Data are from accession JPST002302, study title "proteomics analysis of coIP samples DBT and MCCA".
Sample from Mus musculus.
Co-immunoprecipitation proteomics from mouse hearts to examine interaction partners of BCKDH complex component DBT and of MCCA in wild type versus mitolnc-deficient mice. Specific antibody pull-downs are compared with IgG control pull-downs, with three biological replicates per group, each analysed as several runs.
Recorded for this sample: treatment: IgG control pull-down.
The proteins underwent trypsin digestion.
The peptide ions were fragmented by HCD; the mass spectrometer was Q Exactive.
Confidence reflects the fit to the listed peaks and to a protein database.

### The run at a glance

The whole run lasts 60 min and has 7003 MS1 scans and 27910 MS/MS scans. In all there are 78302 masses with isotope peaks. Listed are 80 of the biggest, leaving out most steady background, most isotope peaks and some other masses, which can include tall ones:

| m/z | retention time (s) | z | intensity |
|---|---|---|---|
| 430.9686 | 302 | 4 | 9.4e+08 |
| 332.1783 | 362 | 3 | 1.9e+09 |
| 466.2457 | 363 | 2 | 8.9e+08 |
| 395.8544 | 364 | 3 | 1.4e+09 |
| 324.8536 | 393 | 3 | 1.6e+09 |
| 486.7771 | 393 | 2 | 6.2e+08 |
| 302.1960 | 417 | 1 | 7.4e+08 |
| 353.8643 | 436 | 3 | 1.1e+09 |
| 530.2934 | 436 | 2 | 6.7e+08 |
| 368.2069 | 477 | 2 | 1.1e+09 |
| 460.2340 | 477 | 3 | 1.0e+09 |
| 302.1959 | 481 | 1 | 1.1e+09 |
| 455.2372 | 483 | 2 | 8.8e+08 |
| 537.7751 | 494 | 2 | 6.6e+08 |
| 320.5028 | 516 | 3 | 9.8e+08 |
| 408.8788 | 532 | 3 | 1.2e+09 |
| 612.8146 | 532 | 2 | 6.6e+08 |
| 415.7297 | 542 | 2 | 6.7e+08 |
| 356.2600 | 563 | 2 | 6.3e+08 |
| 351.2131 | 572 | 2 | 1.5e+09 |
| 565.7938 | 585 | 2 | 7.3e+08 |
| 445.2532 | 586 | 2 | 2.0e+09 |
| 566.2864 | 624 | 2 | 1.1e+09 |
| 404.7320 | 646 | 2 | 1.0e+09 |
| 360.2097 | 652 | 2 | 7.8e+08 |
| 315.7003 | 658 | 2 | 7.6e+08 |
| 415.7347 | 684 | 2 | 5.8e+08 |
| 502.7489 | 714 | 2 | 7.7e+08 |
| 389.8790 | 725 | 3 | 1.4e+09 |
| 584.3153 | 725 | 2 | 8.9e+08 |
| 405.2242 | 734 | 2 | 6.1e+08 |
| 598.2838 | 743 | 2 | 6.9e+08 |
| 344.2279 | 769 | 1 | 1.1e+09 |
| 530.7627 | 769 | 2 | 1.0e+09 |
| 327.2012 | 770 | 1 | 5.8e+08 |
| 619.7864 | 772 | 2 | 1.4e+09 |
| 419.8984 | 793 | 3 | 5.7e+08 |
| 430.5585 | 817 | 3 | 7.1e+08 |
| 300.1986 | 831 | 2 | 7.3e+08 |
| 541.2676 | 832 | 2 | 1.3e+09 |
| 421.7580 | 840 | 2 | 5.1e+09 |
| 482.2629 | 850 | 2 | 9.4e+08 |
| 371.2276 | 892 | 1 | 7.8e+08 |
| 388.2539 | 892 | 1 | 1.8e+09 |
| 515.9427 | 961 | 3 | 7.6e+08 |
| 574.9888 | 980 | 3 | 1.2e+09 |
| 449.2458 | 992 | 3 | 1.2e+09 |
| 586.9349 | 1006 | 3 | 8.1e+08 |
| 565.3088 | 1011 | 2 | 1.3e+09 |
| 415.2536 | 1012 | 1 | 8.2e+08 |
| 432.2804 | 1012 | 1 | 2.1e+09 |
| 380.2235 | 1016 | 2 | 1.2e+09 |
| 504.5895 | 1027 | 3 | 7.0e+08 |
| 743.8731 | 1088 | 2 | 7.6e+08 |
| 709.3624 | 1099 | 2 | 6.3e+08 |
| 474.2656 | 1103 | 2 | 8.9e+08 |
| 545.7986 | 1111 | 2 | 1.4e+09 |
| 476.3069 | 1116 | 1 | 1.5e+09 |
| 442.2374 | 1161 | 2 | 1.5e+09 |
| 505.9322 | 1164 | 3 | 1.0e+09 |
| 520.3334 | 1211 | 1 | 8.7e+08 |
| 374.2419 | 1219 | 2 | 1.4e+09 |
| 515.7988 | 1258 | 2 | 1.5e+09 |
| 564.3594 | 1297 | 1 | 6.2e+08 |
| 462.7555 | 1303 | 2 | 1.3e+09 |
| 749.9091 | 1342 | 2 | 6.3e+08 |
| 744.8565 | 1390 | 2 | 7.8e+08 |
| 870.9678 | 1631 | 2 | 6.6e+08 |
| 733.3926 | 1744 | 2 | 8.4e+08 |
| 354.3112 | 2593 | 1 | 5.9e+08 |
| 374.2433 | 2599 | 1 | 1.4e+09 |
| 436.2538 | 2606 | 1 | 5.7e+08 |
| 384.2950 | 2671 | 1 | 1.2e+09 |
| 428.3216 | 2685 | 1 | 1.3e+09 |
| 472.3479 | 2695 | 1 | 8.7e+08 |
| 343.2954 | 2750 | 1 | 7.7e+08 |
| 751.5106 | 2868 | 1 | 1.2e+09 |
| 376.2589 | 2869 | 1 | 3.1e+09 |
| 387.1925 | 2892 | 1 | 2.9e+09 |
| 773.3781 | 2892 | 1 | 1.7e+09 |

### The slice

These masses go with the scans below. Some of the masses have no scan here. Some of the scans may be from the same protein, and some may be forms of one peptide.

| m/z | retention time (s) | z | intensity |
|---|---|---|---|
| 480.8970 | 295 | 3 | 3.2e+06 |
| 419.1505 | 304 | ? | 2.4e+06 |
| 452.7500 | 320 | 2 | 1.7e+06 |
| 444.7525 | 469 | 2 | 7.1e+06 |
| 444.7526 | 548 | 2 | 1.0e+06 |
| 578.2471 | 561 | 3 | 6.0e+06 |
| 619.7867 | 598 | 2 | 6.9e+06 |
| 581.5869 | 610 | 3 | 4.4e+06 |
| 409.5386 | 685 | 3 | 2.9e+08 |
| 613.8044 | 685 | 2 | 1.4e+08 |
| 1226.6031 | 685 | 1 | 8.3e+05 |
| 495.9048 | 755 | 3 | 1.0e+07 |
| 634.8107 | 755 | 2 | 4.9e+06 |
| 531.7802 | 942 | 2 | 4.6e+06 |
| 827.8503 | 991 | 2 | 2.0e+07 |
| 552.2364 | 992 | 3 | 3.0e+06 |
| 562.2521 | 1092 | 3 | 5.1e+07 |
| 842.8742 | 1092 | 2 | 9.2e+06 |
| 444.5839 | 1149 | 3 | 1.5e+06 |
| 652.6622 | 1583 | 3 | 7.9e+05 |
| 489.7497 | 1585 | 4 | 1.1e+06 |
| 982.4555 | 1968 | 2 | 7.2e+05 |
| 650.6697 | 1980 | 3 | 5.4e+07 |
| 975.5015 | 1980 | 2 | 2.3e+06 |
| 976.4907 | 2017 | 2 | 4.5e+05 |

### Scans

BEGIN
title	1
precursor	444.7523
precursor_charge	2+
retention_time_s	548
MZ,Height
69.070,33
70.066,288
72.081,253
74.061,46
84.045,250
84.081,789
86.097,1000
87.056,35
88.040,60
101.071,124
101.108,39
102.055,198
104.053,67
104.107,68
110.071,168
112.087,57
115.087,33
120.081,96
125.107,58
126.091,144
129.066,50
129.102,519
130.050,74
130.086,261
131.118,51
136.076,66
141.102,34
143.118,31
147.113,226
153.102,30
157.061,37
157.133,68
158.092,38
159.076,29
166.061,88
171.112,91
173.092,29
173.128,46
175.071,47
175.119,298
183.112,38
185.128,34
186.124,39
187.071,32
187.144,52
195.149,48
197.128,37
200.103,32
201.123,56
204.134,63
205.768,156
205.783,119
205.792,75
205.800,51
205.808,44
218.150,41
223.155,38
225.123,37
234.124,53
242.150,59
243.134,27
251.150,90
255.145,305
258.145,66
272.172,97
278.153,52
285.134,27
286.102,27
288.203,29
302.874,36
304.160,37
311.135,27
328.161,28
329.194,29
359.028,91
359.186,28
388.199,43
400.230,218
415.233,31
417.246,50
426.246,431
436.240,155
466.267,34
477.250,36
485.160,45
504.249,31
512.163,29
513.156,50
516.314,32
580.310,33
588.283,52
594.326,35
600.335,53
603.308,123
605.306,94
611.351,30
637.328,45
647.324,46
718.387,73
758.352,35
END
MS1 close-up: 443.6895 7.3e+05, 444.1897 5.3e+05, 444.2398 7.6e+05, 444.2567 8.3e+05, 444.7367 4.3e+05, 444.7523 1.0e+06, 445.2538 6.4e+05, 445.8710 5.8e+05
Ranked matches: {"K[Acetyl]LQAQMK": 0.70, "[Acetyl]-KLQAQMK": 0.30}
The doubt is over which residue is modified.
Assigned peaks for the first candidate: 84.045 is imm(Q-NH3); 84.081 is imm(K-NH3); 86.097 is imm(L/I); 101.071 is imm(Q); 101.108 is imm(K); 104.053 is imm(M); 126.091 is imm(K(ac)-NH3); 129.102 is y1-H2O+; 130.086 is y1-NH3+; 143.118 is a1+; 147.113 is y1+; 242.150 is b4++; 278.153 is y2+; 328.161 is int QAQ; 388.199 is y3-H2O+; 436.240 is prec-NH3++; 466.267 is b4-NH3+; 477.250 is y4+; 588.283 is y5-NH3+; 594.326 is b5-NH3+; 605.306 is y5+; 611.351 is b5+; 718.387 is y6+

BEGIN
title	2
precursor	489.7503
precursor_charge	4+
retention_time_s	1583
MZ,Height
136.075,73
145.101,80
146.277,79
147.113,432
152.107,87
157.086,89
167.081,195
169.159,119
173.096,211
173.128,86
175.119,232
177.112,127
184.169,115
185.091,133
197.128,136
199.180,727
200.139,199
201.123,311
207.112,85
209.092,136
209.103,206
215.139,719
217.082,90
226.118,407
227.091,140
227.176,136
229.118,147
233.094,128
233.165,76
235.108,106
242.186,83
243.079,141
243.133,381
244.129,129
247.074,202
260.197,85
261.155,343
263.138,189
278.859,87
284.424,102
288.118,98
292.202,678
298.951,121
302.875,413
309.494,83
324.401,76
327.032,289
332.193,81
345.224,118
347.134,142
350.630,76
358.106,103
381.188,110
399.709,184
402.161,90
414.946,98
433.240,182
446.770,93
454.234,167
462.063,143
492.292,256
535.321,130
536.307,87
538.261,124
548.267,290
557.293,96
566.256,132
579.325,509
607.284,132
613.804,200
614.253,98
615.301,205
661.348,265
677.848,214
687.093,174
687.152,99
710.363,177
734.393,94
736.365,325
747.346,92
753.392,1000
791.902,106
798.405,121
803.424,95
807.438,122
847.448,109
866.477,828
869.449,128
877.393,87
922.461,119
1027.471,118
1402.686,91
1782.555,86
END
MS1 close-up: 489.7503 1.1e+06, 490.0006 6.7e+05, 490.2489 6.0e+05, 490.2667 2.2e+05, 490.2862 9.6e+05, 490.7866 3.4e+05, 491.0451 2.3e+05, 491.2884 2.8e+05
Ranked matches: {"LEMDLKDLEAHIDTANK": 0.99}
Assigned peaks: 147.113 is y1+; 215.139 is a2+; 243.133 is b2+; 244.129 is y2-NH3+; 261.155 is y2+; 288.118 is int DTA; 332.193 is y3+; 399.709 is y7++; 402.161 is int DTAN; 433.240 is y4+; 548.267 is y5+; 613.804 is y11++; 661.348 is y6+; 677.848 is y12++; 734.393 is y13++; 791.902 is y14++; 798.405 is y7+; 869.449 is y8+
Probably co-isolated: QQSLETAMSFVAR (3+), giving 175.119 is y1+; 345.224 is y3+; 492.292 is y4+; 579.325 is y5+; 710.363 is y6+

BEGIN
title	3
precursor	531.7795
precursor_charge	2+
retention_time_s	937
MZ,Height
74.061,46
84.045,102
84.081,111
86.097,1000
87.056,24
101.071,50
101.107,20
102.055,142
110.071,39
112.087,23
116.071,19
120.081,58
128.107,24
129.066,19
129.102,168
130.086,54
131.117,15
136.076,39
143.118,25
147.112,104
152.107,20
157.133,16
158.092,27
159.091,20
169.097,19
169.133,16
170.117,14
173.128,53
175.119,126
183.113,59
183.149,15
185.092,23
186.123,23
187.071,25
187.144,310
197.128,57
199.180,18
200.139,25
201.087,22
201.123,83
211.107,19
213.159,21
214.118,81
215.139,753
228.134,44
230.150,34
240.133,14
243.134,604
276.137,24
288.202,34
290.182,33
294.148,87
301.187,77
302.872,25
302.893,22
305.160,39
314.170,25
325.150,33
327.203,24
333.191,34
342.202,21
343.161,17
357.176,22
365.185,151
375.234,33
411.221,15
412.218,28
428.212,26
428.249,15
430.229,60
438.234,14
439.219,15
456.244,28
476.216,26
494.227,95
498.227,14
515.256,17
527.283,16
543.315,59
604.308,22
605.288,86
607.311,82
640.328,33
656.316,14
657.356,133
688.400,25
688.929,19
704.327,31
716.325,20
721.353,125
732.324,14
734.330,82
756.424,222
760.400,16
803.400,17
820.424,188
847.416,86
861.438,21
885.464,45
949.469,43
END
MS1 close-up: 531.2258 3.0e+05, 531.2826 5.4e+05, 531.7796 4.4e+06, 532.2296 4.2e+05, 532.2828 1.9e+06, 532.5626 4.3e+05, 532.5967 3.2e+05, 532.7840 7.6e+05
Ranked matches: {"LEVNLQ[Deamidated]AM[Oxidation]K": 0.99}
Assigned peaks: 84.045 is imm(E-H2O); 84.081 is imm(K-NH3); 86.097 is imm(L/I); 87.056 is imm(N); 101.107 is imm(K); 102.055 is imm(E); 129.102 is y1-H2O+; 130.086 is y1-NH3+; 147.112 is y1+; 186.123 is int VN-CO; 200.139 is int NL-CO; 201.087 is int Q[Deamidated]A; 214.118 is int VN; 215.139 is a2+; 228.134 is int NL; 230.150 is y2-CH4SO+; 243.134 is b2+; 276.137 is y2-H2O+; 294.148 is y2+; 301.187 is y3-CH4SO+; 314.170 is int LQ[Deamidated]A; 325.150 is int EVN-H2O; 327.203 is int VNL; 342.202 is b3+; 343.161 is int EVN; 357.176 is int NLQ[Deamidated]; 365.185 is y3+; 428.212 is int NLQ[Deamidated]A; 428.249 is a4+; 430.229 is y4-CH4SO+; 438.234 is b4-H2O+; 439.219 is b4-NH3+; 456.244 is b4+; 476.216 is y4-H2O+; 494.227 is y4+; 543.315 is y5-CH4SO+; 607.311 is y5+; 657.356 is y6-CH4SO+; 704.327 is y6-NH3+; 721.353 is y6+; 756.424 is y7-CH4SO+; 803.400 is y7-NH3+; 820.424 is y7+; 885.464 is y8-CH4SO+; 949.469 is y8+

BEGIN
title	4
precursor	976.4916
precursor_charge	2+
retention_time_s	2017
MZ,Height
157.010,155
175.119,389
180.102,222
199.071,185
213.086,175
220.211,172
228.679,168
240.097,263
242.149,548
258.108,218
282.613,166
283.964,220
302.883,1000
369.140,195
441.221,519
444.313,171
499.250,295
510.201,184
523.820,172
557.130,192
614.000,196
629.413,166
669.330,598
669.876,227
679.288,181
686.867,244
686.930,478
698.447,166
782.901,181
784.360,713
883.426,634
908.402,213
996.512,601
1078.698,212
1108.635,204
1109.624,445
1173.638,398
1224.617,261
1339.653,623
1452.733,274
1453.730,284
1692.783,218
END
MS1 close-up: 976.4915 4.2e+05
Ranked matches: {"LQQELDDLLVDLDHQ[Deamidated]R via the M+1 peak": 0.90}
Assigned peaks: 175.119 is y1+; 240.097 is int QE-H2O; 242.149 is b2+; 258.108 is int QE; 441.221 is y3+; 499.250 is b4+; 669.330 is y5+; 784.360 is y6+; 883.426 is y7+; 996.512 is y8+; 1224.617 is y10+; 1339.653 is y11+; 1452.733 is y12+; 1453.730 is y12+ isotope

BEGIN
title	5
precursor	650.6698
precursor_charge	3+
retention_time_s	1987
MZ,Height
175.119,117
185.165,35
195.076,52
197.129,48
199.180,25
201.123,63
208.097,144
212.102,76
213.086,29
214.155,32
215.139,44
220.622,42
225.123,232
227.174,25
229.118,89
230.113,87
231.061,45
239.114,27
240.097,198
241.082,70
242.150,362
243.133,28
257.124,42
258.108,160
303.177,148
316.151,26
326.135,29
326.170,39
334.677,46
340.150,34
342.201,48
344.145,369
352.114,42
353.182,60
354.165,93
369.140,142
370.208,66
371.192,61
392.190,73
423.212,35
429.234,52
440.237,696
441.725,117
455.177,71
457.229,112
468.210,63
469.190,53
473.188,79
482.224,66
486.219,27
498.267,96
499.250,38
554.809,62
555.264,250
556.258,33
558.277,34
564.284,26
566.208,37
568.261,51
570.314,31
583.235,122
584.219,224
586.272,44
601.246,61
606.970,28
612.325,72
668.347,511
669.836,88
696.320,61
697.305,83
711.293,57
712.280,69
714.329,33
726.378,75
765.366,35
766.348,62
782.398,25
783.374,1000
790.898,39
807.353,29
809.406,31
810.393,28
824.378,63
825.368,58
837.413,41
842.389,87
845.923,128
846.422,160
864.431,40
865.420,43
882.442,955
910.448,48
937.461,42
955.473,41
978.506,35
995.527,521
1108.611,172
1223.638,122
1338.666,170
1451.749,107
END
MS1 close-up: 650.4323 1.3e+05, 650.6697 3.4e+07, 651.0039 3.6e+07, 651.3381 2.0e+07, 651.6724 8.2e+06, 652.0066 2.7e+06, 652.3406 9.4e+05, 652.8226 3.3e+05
Ranked matches: {"LQQELDDLLVDLDHQR": 0.99}
Assigned peaks: 175.119 is y1+; 199.180 is int LL-CO; 201.123 is int LD-CO; 214.155 is a2+; 215.139 is int EL-CO; 220.622 is y3++; 225.123 is b2-NH3+; 227.174 is int LL; 229.118 is int LD; 230.113 is int QE-CO; 231.061 is int DD; 240.097 is int QE-H2O; 242.150 is b2+; 243.133 is int EL; 257.124 is int QQ; 258.108 is int QE; 303.177 is y2+; 334.677 is y5++; 342.201 is int DLL; 344.145 is int LDD; 353.182 is b3-NH3+; 370.208 is b3+; 371.192 is int QEL; 392.190 is y6++; 423.212 is y3-NH3+; 440.237 is y3+; 441.725 is y7++; 457.229 is int LDDL; 473.188 is int ELDD; 482.224 is b4-NH3+; 486.219 is int QELD; 498.267 is y8++; 499.250 is b4+; 554.809 is y9++; 555.264 is y4+; 668.347 is y5+; 669.836 is y11++; 726.378 is y12++; 765.366 is y6-H2O+; 766.348 is y6-NH3+; 783.374 is y6+; 790.898 is y13++; 824.378 is b7-H2O+; 825.368 is b7-NH3+; 842.389 is b7+; 845.923 is y14-H2O++; 846.422 is y14-NH3++; 864.431 is y7-H2O+; 865.420 is y7-NH3+; 882.442 is y7+; 910.448 is y15-NH3++; 937.461 is b8-H2O+; 955.473 is b8+; 978.506 is y8-NH3+; 995.527 is y8+; 1108.611 is y9+; 1223.638 is y10+; 1338.666 is y11+; 1451.749 is y12+

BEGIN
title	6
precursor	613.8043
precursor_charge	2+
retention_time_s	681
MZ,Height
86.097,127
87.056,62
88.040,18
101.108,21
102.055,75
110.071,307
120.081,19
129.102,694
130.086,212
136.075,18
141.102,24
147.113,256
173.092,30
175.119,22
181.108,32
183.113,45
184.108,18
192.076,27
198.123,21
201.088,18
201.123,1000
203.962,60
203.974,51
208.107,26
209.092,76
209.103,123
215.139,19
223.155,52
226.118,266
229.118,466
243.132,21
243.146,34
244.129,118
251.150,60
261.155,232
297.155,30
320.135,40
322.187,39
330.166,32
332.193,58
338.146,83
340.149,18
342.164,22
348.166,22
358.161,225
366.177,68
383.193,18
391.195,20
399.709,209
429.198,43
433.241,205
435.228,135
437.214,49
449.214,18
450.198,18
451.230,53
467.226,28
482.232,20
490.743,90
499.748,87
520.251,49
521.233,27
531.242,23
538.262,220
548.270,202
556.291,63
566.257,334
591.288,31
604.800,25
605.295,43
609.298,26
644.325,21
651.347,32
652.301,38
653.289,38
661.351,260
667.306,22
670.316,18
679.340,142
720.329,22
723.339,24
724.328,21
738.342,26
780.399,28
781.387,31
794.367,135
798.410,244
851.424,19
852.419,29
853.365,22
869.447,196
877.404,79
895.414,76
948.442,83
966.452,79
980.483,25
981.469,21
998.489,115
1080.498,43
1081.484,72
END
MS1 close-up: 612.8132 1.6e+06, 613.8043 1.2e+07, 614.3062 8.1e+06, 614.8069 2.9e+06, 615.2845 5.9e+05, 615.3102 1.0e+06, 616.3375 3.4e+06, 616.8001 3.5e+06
Against scan 2, the neutral mass is about 729.38 Da lighter. Shared peaks include that scan's y2+, y3+, y4+, y5+, y6+, y7+, y7++ and y8+.
Ranked matches: {"DLEAHIDTANK": 0.99}
Assigned peaks: 86.097 is imm(L/I); 87.056 is imm(N); 88.040 is a1+; 101.108 is imm(K); 102.055 is imm(E); 110.071 is imm(H); 129.102 is y1-H2O+; 130.086 is y1-NH3+; 147.113 is y1+; 173.092 is int TA; 181.108 is int AH-CO; 201.088 is int EA; 201.123 is a2+; 209.103 is int AH; 215.139 is int LE-CO; 223.155 is int HI-CO; 229.118 is b2+; 243.132 is int LE; 243.146 is y2-H2O+; 244.129 is y2-NH3+; 251.150 is int HI; 261.155 is y2+; 320.135 is int EAH-H2O; 322.187 is int AHI; 330.166 is a3+; 332.193 is y3+; 338.146 is int EAH; 340.149 is b3-H2O+; 358.161 is b3+; 366.177 is int HID; 391.195 is y7-NH3++; 399.709 is y7++; 429.198 is b4+; 433.241 is y4+; 435.228 is y8++; 437.214 is int AHID; 451.230 is int LEAH; 467.226 is int HIDT; 490.743 is y9-H2O++; 499.748 is y9++; 531.242 is y5-NH3+; 538.262 is a5+; 548.270 is y5+; 556.291 is y10++; 566.257 is b5+; 604.800 is prec-H2O++; 605.295 is prec-NH3++; 644.325 is y6-NH3+; 651.347 is a6+; 661.351 is y6+; 679.340 is b6+; 780.399 is y7-H2O+; 781.387 is y7-NH3+; 794.367 is b7+; 798.410 is y7+; 852.419 is y8-NH3+; 869.447 is y8+; 877.404 is b8-H2O+; 895.414 is b8+; 948.442 is b9-H2O+; 966.452 is b9+; 980.483 is y9-H2O+; 981.469 is y9-NH3+; 998.489 is y9+; 1080.498 is b10+

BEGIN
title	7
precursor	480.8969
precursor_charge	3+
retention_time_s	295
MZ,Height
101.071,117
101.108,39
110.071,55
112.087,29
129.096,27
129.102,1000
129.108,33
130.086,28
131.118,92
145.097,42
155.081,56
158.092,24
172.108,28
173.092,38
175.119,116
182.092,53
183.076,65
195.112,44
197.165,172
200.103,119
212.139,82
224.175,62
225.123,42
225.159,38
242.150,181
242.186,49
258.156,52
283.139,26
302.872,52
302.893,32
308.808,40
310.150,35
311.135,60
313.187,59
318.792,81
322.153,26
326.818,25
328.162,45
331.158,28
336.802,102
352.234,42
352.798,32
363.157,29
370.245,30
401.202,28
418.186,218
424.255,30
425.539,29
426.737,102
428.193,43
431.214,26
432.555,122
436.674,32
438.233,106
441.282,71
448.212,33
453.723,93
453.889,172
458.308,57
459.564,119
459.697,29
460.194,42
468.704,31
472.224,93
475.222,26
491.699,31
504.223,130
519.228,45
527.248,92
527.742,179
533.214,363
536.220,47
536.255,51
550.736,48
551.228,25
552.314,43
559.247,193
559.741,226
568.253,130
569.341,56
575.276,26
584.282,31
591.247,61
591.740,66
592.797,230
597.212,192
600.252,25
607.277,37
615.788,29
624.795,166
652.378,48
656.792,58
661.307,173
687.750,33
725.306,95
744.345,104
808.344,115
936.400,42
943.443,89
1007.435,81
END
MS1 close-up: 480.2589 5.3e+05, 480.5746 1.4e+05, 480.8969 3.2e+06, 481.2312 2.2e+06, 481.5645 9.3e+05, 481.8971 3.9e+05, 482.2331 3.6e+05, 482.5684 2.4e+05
Ranked matches: {"KLQAQM[Oxidation]KDC[Carbamidomethyl]M[Oxidation]R": 0.99}
Assigned peaks: 101.071 is imm(Q); 101.108 is a1+; 112.087 is imm(R-NH3); 158.092 is y1-NH3+; 175.119 is y1+; 212.139 is b4-H2O++; 224.175 is b2-H2O+; 225.159 is b2-NH3+; 242.186 is b2+; 258.156 is y2-CH4SO+; 322.153 is y2+; 331.158 is y5-CH4SO++; 352.234 is b3-H2O+; 363.157 is y5++; 370.245 is b3+; 418.186 is y3-CH4SO+; 424.255 is b4-NH3+; 436.674 is y6++; 441.282 is b4+; 459.564 is prec-CH4SO+++; 475.222 is prec-NH3+++; 491.699 is y7-H2O++; 504.223 is y8-CH4SO++; 533.214 is y4-CH4SO+; 536.220 is y8++; 552.314 is b5-NH3+; 568.253 is y9-CH4SO++; 569.341 is b5+; 591.247 is y9-H2O++; 591.740 is y9-NH3++; 597.212 is y4+; 600.252 is y9++; 624.795 is y10-CH4SO++; 652.378 is b6-CH4SO+; 656.792 is y10++; 661.307 is y5-CH4SO+; 725.306 is y5+; 808.344 is y6-CH4SO+; 936.400 is y7-CH4SO+; 1007.435 is y8-CH4SO+

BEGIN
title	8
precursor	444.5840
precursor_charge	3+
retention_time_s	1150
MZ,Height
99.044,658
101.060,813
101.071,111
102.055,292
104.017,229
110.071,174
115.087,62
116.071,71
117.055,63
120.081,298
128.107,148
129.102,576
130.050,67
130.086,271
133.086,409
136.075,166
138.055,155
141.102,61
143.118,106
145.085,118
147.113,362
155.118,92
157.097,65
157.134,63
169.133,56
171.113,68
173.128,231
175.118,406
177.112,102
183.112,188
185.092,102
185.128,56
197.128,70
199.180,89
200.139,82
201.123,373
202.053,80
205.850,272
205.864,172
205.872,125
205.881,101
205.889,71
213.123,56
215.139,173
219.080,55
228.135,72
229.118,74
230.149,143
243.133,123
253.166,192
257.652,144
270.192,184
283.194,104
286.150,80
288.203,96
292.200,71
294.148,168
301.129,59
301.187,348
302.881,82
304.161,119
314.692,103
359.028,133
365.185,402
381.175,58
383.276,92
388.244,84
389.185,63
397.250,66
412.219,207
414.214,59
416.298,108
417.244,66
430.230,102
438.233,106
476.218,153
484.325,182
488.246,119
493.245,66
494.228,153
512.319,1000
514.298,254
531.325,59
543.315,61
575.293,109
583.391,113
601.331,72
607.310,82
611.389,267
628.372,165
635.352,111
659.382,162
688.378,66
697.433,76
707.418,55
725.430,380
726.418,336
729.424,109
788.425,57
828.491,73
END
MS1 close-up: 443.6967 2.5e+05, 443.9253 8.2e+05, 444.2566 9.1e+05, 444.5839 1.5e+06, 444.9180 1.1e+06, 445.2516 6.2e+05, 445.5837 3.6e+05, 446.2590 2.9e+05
Against scan 3, this peptide measures about 269.19 Da heavier. Shared peaks include that scan's y1+, y2+, y3+, y4+ and y5+. Moved by the same mass: that scan's b2+ to 512.319 (b4+ here), b3+ to 611.389 (b5+ here), b4+ to 725.430 (b6+ here).
Ranked matches: {"LRLEVNLQ[Deamidated]AM[Oxidation]K": 0.98}
Assigned peaks: 102.055 is imm(E); 129.102 is y1-H2O+; 130.086 is y1-NH3+; 147.113 is y1+; 230.149 is y2-CH4SO+; 253.166 is b2-NH3+; 270.192 is b2+; 294.148 is y2+; 301.187 is y3-CH4SO+; 304.161 is y5++; 365.185 is y3+; 383.276 is b3+; 430.230 is y4-CH4SO+; 476.218 is y4-H2O+; 484.325 is a4+; 494.228 is y4+; 512.319 is b4+; 543.315 is y5-CH4SO+; 583.391 is a5+; 607.310 is y5+; 611.389 is b5+; 697.433 is a6+; 707.418 is b6-H2O+; 725.430 is b6+

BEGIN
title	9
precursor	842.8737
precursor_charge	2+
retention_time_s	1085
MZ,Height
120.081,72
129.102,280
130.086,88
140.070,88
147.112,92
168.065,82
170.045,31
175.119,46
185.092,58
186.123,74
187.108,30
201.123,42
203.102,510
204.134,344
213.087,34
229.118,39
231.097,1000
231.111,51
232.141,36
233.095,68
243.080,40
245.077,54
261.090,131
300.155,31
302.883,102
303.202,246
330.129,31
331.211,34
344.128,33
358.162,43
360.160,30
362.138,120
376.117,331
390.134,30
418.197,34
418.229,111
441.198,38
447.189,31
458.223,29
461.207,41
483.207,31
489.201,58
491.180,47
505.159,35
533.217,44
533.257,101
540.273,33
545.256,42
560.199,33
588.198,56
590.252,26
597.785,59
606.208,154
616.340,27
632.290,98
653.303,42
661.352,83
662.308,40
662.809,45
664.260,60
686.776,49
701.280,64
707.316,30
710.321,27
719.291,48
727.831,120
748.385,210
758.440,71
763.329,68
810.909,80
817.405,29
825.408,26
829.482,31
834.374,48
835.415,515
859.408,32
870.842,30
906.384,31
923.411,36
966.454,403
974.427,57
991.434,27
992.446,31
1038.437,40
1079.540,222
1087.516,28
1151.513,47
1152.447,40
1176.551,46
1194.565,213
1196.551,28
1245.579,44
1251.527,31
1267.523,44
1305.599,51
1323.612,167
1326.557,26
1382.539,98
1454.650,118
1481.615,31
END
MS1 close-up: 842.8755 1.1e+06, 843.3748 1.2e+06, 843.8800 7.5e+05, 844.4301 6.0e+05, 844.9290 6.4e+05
Ranked matches: {"TEMEDLMSSKDDVGK": 0.99}
Assigned peaks: 129.102 is y1-H2O+; 130.086 is y1-NH3+; 147.112 is y1+; 186.123 is y2-H2O+; 187.108 is y2-NH3+; 201.123 is int DL-CO; 203.102 is a2+; 204.134 is y2+; 213.087 is b2-H2O+; 229.118 is int DL; 231.097 is b2+; 233.095 is int EM-CO; 243.080 is int EM-H2O; 245.077 is int ED; 261.090 is int EM; 303.202 is y3+; 330.129 is int DDV; 344.128 is b3-H2O+; 358.162 is int EDL; 360.160 is int DLM; 362.138 is b3+; 376.117 is int MED; 390.134 is int EME; 418.229 is y4+; 447.189 is int DLMS; 458.223 is int KDDV; 489.201 is int MEDL; 491.180 is b4+; 505.159 is int EMED; 533.257 is y5+; 540.273 is y10++; 588.198 is b5-H2O+; 597.785 is y11++; 606.208 is b5+; 653.303 is y12-H2O++; 661.352 is y6+; 662.308 is y12++; 662.809 is y12++ isotope; 701.280 is b6-H2O+; 719.291 is b6+; 727.831 is y13++; 748.385 is y7+; 817.405 is y8-H2O+; 835.415 is y8+; 966.454 is y9+; 1079.540 is y10+; 1176.551 is y11-H2O+; 1194.565 is y11+; 1267.523 is b11+; 1305.599 is y12-H2O+; 1323.612 is y12+; 1382.539 is b12+; 1454.650 is y13+; 1481.615 is b13+

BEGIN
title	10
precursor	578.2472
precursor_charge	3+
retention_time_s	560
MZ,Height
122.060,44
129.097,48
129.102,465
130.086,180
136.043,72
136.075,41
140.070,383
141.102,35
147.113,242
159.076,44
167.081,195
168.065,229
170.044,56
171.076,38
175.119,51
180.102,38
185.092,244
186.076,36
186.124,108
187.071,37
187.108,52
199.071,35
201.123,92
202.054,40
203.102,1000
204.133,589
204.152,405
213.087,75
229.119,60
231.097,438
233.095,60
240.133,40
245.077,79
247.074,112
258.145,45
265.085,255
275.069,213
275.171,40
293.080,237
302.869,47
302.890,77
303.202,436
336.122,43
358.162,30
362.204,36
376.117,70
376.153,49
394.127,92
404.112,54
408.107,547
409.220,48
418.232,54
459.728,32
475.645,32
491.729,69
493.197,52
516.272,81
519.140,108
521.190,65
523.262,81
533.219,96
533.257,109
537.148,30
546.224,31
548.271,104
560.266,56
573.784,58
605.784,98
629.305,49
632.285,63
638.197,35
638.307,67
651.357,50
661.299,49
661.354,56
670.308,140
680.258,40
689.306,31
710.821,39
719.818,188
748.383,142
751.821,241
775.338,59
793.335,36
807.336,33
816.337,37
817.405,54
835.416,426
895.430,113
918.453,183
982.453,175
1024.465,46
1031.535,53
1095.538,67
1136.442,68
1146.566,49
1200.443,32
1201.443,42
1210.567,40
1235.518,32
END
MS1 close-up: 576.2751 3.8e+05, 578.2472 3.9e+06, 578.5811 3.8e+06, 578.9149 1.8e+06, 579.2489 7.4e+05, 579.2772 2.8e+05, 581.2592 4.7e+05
Against scan 9, the neutral mass is about 47.99 Da heavier. Recurring here: that scan's y1+, y2+, y3+, y4+, y5+, y6+, y7+ and y8+. Shifted by that mass, divided by the ion's charge: that scan's y13++ to 751.821.
Ranked matches: {"TEM[Dioxidation]EDLM[Oxidation]SSKDDVGK": 0.90}
Assigned peaks: 129.102 is y1-H2O+; 130.086 is y1-NH3+; 147.113 is y1+; 186.124 is y2-H2O+; 187.108 is y2-NH3+; 201.123 is int DL-CO; 203.102 is a2+; 204.133 is y2+; 213.087 is b2-H2O+; 229.119 is int DL; 231.097 is b2+; 245.077 is int ED; 265.085 is int EM[Dioxidation]-CO; 275.069 is int EM[Dioxidation]-H2O; 293.080 is int EM[Dioxidation]; 303.202 is y3+; 358.162 is int EDL; 376.117 is b3-H2O+; 376.153 is int DLM[Oxidation]; 394.127 is b3+; 408.107 is int M[Dioxidation]ED; 418.232 is y4+; 459.728 is y9-CH4SO++; 491.729 is y9++; 516.272 is y10-CH4SO++; 521.190 is int M[Dioxidation]EDL; 533.257 is y5+; 537.148 is int EM[Dioxidation]ED; 548.271 is y10++; 573.784 is y11-CH4SO++; 605.784 is y11++; 638.197 is b5+; 638.307 is y12-CH4SO++; 661.299 is y12-H2O++; 661.354 is y6+; 670.308 is y12++; 719.818 is y13-CH4SO++; 748.383 is y7+; 751.821 is y13++; 807.336 is y14-H2O++; 816.337 is y14++; 817.405 is y8-H2O+; 835.416 is y8+; 918.453 is y9-CH4SO+; 982.453 is y9+; 1031.535 is y10-CH4SO+; 1095.538 is y10+; 1146.566 is y11-CH4SO+; 1210.567 is y11+

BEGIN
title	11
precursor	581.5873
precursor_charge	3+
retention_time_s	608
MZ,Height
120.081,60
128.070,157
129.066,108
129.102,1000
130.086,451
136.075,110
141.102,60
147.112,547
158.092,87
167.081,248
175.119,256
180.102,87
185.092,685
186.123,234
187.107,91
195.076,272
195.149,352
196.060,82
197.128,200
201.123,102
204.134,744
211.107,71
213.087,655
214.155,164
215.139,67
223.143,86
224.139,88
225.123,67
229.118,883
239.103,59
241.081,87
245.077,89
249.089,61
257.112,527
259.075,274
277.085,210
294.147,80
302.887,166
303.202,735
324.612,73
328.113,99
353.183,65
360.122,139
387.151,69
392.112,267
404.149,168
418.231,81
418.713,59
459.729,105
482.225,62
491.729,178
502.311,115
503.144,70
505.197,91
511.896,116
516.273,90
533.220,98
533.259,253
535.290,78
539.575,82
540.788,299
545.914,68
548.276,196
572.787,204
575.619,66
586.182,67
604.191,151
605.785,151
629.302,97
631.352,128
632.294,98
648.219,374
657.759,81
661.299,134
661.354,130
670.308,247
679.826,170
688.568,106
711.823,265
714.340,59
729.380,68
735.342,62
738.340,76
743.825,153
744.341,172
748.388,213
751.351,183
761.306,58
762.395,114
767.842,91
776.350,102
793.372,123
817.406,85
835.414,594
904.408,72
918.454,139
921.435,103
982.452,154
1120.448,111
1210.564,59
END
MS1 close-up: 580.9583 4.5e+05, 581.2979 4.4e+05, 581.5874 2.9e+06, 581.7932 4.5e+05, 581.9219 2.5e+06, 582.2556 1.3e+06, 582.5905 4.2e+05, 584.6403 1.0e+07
Compared with scan 10, this peptide measures about 10.02 Da heavier. Recurring here: that scan's y7+, y8+, y9+, y9++, y10++, y11+, y11++ and y12++. Shifted by that mass: that scan's b3+ to 404.149, b5+ to 648.219.
Ranked matches: {"[Acetyl]-TEMEDLM[Oxidation]SSKDDVGK": 0.90}
Assigned peaks: 129.102 is y1-H2O+; 130.086 is y1-NH3+; 147.112 is y1+; 186.123 is y2-H2O+; 187.107 is y2-NH3+; 204.134 is y2+; 303.202 is y3+; 387.151 is int DDVG; 404.149 is b3+; 418.231 is y4+; 459.729 is y9-CH4SO++; 491.729 is y9++; 505.197 is int EDLM[Oxidation]; 516.273 is y10-CH4SO++; 533.259 is y5+; 548.276 is y10++; 605.785 is y11++; 648.219 is b5+; 661.299 is y12-H2O++; 661.354 is y6+; 670.308 is y12++; 748.388 is y7+; 761.306 is b6+; 817.406 is y8-H2O+; 835.414 is y8+; 918.454 is y9-CH4SO+; 982.452 is y9+; 1210.564 is y11+

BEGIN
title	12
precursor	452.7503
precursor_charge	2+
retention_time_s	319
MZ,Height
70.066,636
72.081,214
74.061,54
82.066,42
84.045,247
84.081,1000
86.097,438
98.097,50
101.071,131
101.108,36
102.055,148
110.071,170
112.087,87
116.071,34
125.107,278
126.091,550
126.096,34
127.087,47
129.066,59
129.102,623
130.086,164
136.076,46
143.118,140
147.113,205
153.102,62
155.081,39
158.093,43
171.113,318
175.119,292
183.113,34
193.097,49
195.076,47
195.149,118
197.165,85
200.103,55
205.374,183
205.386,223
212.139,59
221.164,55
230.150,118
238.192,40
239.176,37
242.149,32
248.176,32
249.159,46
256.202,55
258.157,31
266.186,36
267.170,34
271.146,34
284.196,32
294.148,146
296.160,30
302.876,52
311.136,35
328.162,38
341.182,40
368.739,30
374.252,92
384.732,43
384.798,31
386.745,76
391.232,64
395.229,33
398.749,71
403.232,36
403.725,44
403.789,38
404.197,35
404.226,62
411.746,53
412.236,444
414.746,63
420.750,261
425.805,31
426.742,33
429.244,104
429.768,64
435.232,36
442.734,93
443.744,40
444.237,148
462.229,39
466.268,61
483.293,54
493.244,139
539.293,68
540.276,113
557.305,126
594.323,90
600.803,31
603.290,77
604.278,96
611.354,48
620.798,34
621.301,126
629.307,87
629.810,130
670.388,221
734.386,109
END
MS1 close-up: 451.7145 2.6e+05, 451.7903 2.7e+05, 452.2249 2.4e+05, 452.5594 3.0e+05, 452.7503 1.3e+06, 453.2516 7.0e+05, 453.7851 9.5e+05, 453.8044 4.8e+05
Ranked matches: {"[Acetyl]-KLQAQM[Oxidation]K": 0.98}
Assigned peaks: 84.045 is imm(Q-NH3); 84.081 is imm(K-NH3); 86.097 is imm(L/I); 101.071 is imm(Q); 101.108 is imm(K); 129.102 is y1-H2O+; 130.086 is y1-NH3+; 143.118 is a1+; 147.113 is y1+; 171.113 is b1+; 230.150 is y2-CH4SO+; 242.149 is b4++; 256.202 is a2+; 266.186 is b2-H2O+; 267.170 is b2-NH3+; 284.196 is b2+; 294.148 is y2+; 328.162 is int QAQ; 395.229 is b3-NH3+; 404.197 is y3-H2O+; 420.750 is prec-CH4SO++; 429.244 is y4-CH4SO+; 443.744 is prec-H2O++; 444.237 is prec-NH3++; 466.268 is b4-NH3+; 483.293 is b4+; 493.244 is y4+; 557.305 is y5-CH4SO+; 594.323 is b5-NH3+; 604.278 is y5-NH3+; 611.354 is b5+; 621.301 is y5+; 670.388 is y6-CH4SO+; 734.386 is y6+

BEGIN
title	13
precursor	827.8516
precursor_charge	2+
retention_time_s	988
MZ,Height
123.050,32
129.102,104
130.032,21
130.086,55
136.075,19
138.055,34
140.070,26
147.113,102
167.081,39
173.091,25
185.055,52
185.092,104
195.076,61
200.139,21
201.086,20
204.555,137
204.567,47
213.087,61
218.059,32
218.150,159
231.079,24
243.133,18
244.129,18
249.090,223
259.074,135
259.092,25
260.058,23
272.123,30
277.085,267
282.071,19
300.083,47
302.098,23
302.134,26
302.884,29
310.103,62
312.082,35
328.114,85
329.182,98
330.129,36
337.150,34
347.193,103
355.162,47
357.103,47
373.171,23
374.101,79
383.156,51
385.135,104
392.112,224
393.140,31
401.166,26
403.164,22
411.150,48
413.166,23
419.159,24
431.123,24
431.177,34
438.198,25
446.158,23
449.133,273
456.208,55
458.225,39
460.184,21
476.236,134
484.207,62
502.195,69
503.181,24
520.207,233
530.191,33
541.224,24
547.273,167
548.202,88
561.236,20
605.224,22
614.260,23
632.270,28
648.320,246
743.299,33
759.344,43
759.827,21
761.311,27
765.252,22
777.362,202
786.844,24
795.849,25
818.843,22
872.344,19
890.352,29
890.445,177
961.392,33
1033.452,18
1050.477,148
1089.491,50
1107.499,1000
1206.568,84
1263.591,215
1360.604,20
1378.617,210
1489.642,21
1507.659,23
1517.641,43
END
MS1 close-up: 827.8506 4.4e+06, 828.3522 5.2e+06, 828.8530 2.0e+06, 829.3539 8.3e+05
Ranked matches: {"M[Oxidation]EDGVGC[Carbamidomethyl]LETAEEAK": 0.99}
Assigned peaks: 129.102 is y1-H2O+; 130.086 is y1-NH3+; 147.113 is y1+; 173.091 is int TA; 200.139 is y2-H2O+; 201.086 is int AE; 213.087 is b2-CH4SO+; 218.059 is int GC[Carbamidomethyl]; 218.150 is y2+; 243.133 is int LE; 249.090 is a2+; 259.074 is b2-H2O+; 259.092 is int EE; 272.123 is int DGV; 277.085 is b2+; 302.098 is int EDG; 302.134 is int ETA; 328.114 is b3-CH4SO+; 329.182 is y3-H2O+; 330.129 is int AEE; 347.193 is y3+; 374.101 is b3-H2O+; 385.135 is b4-CH4SO+; 392.112 is b3+; 401.166 is int EDGV; 403.164 is int C[Carbamidomethyl]LE; 431.123 is b4-H2O+; 431.177 is int ETAE; 449.133 is b4+; 458.225 is y4-H2O+; 460.184 is int GC[Carbamidomethyl]LE; 476.236 is y4+; 484.207 is b5-CH4SO+; 520.207 is a5+; 530.191 is b5-H2O+; 541.224 is b6-CH4SO+; 547.273 is y5+; 548.202 is b5+; 605.224 is b6+; 648.320 is y6+; 765.252 is b7+; 777.362 is y7+; 795.849 is prec-CH4SO++; 818.843 is prec-H2O++; 890.445 is y8+; 1033.452 is y9-NH3+; 1050.477 is y9+; 1089.491 is y10-H2O+; 1107.499 is y10+; 1206.568 is y11+; 1263.591 is y12+; 1360.604 is y13-H2O+; 1378.617 is y13+; 1489.642 is y14-H2O+; 1507.659 is y14+

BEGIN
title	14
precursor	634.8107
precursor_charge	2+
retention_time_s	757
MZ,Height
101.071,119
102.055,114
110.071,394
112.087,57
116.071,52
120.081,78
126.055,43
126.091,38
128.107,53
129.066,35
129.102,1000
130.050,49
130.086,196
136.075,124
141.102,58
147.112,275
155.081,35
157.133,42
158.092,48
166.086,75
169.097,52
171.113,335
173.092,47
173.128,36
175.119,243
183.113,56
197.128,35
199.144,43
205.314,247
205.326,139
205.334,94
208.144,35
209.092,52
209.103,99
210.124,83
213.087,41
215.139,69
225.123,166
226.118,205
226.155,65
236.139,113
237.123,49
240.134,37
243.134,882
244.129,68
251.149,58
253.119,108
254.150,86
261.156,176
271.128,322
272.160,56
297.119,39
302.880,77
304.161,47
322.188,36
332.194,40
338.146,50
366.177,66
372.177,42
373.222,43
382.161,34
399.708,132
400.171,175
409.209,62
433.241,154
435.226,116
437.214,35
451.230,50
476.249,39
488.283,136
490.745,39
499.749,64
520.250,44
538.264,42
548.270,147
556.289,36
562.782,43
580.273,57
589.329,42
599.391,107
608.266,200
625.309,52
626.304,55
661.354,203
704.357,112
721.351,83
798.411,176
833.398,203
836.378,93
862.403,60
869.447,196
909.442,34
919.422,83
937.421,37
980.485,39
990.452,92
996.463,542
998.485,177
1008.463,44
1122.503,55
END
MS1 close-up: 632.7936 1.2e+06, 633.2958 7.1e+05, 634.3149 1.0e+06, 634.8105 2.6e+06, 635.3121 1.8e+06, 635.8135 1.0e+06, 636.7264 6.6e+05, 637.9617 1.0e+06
Against scan 6, the neutral mass is about 42.01 Da heavier. Shared peaks include that scan's y6+, y7+, y7++, y8+, y8++, y9+, y9++ and y10++. Shifted by that mass: that scan's b2+ to 271.128, b3+ to 400.171, b5+ to 608.266, b6+ to 721.351, b7+ to 836.378.
Ranked matches: {"[Acetyl]-DLEAHIDTANK": 0.75}
Assigned peaks: 102.055 is imm(E); 110.071 is imm(H); 129.102 is y1-H2O+; 130.050 is a1+; 130.086 is y1-NH3+; 147.112 is y1+; 155.081 is int TA-H2O; 173.092 is int TA; 209.103 is int AH; 243.134 is a2+; 244.129 is y2-NH3+; 251.149 is int HI; 253.119 is b2-H2O+; 261.156 is y2+; 271.128 is b2+; 322.188 is int AHI; 332.194 is y3+; 338.146 is int EAH; 366.177 is int HID; 372.177 is a3+; 382.161 is b3-H2O+; 399.708 is y7++; 400.171 is b3+; 433.241 is y4+; 435.226 is y8++; 437.214 is int AHID; 451.230 is int LEAH; 490.745 is y9-H2O++; 499.749 is y9++; 548.270 is y5+; 556.289 is y10++; 580.273 is a5+; 608.266 is b5+; 661.354 is y6+; 721.351 is b6+; 798.411 is y7+; 836.378 is b7+; 869.447 is y8+; 919.422 is b8-H2O+; 937.421 is b8+; 980.485 is y9-H2O+; 990.452 is b9-H2O+; 998.485 is y9+; 1008.463 is b9+; 1122.503 is b10+

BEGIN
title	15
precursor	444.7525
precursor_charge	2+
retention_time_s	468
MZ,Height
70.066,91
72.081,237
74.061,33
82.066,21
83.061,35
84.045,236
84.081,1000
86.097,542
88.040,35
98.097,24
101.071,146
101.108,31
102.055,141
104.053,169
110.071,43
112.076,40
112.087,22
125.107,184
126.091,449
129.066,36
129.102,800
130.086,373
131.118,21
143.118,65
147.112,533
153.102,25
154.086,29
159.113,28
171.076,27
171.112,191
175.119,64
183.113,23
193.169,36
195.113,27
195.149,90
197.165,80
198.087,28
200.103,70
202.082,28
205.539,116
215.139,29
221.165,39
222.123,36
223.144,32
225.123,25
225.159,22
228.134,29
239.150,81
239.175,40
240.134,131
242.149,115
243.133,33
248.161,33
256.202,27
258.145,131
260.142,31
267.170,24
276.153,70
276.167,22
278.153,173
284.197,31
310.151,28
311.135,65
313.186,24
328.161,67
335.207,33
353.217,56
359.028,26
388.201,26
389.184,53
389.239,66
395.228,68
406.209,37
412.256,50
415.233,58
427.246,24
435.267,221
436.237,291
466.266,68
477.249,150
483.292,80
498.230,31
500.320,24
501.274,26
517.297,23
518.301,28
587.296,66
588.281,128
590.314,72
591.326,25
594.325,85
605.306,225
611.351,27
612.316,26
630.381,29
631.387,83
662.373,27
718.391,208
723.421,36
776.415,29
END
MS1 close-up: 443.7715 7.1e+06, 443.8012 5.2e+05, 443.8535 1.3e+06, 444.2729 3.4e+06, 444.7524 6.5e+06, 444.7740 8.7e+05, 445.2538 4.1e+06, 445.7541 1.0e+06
Relative to scan 12, this peptide measures about 16.00 Da lighter. Recurring here: that scan's b1+, b2+, b4+, b4++, b5+ and y1+. Moved by the same mass: that scan's y2+ to 278.153, y4+ to 477.249, y5+ to 605.306, y6+ to 718.391.
Ranked matches: {"[Acetyl]-KLQAQMK": 0.98}
Assigned peaks: 84.045 is imm(Q-NH3); 84.081 is imm(K-NH3); 86.097 is imm(L/I); 101.071 is imm(Q); 101.108 is imm(K); 104.053 is imm(M); 129.102 is y1-H2O+; 130.086 is y1-NH3+; 143.118 is a1+; 147.112 is y1+; 171.112 is b1+; 242.149 is b4++; 256.202 is a2+; 260.142 is y2-H2O+; 267.170 is b2-NH3+; 278.153 is y2+; 284.197 is b2+; 313.186 is int LQA; 328.161 is int QAQ; 388.201 is y3-H2O+; 389.184 is y3-NH3+; 395.228 is b3-NH3+; 406.209 is y3+; 412.256 is b3+; 436.237 is prec-NH3++; 466.266 is b4-NH3+; 477.249 is y4+; 483.292 is b4+; 588.281 is y5-NH3+; 594.325 is b5-NH3+; 605.306 is y5+; 611.351 is b5+; 718.391 is y6+

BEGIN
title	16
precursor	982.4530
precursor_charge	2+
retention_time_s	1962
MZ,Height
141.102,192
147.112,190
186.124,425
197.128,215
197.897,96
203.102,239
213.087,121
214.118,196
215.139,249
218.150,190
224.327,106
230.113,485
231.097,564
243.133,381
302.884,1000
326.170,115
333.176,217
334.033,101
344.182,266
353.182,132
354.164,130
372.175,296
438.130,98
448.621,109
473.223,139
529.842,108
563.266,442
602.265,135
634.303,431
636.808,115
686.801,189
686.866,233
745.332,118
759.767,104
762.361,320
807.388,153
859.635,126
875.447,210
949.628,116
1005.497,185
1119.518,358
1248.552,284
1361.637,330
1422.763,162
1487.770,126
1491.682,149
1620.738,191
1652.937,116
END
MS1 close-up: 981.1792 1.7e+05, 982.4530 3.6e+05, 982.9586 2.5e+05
Ranked matches: {"TQ[Deamidated]LEELEDELQATEDAK via the M+1 peak": 0.90}
Assigned peaks: 147.112 is y1+; 203.102 is a2+; 213.087 is b2-H2O+; 215.139 is int Q[Deamidated]L-CO; 218.150 is y2+; 231.097 is b2+; 243.133 is int Q[Deamidated]L; 326.170 is b3-H2O+; 333.176 is y3+; 344.182 is b3+; 354.164 is int Q[Deamidated]LE-H2O; 372.175 is int Q[Deamidated]LE; 473.223 is b4+; 563.266 is y5+; 602.265 is b5+; 634.303 is y6+; 745.332 is y7-NH3+; 762.361 is y7+; 875.447 is y8+; 1119.518 is y10+; 1248.552 is y11+; 1361.637 is y12+

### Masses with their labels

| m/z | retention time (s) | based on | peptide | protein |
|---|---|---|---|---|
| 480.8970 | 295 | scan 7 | KLQAQM[Oxidation]KDC[Carbamidomethyl]M[Oxidation]R | Myh9 |
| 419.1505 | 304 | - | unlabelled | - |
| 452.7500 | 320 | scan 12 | [Acetyl]-KLQAQM[Oxidation]K | Myh9 (or a close relative) |
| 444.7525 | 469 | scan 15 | [Acetyl]-KLQAQMK | Myh9 (or a close relative) |
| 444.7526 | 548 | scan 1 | K[Acetyl]LQAQMK (site uncertain) | Myh9 (or a close relative) |
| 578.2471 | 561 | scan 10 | TEM[Dioxidation]EDLM[Oxidation]SSKDDVGK | Myh9 |
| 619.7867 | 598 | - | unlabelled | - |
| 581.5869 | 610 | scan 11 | [Acetyl]-TEMEDLM[Oxidation]SSKDDVGK | Myh9 |
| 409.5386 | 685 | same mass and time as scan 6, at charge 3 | DLEAHIDTANK | Myh9 |
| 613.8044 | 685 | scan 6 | DLEAHIDTANK | Myh9 |
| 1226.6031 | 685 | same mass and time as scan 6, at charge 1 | DLEAHIDTANK | Myh9 |
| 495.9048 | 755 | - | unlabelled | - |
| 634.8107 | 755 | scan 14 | [Acetyl]-DLEAHIDTANK (uncertain) | Myh9, if the peptide is right |
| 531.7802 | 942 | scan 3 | LEVNLQ[Deamidated]AM[Oxidation]K | Myh9 |
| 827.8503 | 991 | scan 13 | M[Oxidation]EDGVGC[Carbamidomethyl]LETAEEAK | Myh9 |
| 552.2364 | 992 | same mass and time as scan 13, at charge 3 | M[Oxidation]EDGVGC[Carbamidomethyl]LETAEEAK | Myh9 |
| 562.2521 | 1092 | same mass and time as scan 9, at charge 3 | TEMEDLMSSKDDVGK | Myh9 |
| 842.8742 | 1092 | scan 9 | TEMEDLMSSKDDVGK | Myh9 |
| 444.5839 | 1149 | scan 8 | LRLEVNLQ[Deamidated]AM[Oxidation]K | Myh9 |
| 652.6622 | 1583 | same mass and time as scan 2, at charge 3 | LEMDLKDLEAHIDTANK | Myh9 |
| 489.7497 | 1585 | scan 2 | LEMDLKDLEAHIDTANK | Myh9 |
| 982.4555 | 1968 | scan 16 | TQ[Deamidated]LEELEDELQATEDAK via the M+1 peak | Myh9 (or a close relative) |
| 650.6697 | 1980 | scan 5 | LQQELDDLLVDLDHQR | Myh9 |
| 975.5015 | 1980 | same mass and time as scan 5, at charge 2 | LQQELDDLLVDLDHQR | Myh9 |
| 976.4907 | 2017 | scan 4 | LQQELDDLLVDLDHQ[Deamidated]R via the M+1 peak | Myh9 |

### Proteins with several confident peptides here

- Scans 1, 2, 3, 4, 5, 6, 7, 8, 9, 10, 11, 12, 13, 15 and 16: 10 peptides of Myosin-9 (Myh9, Q8VDD5). These scans cover residues 1373-1387, 1418-1433, 1504-1518, 1539-1566, 1615-1631 and 1642-1652 of its 1960 residues. 2 of the peptides could also come from a close relative. Scan 14 may belong here too.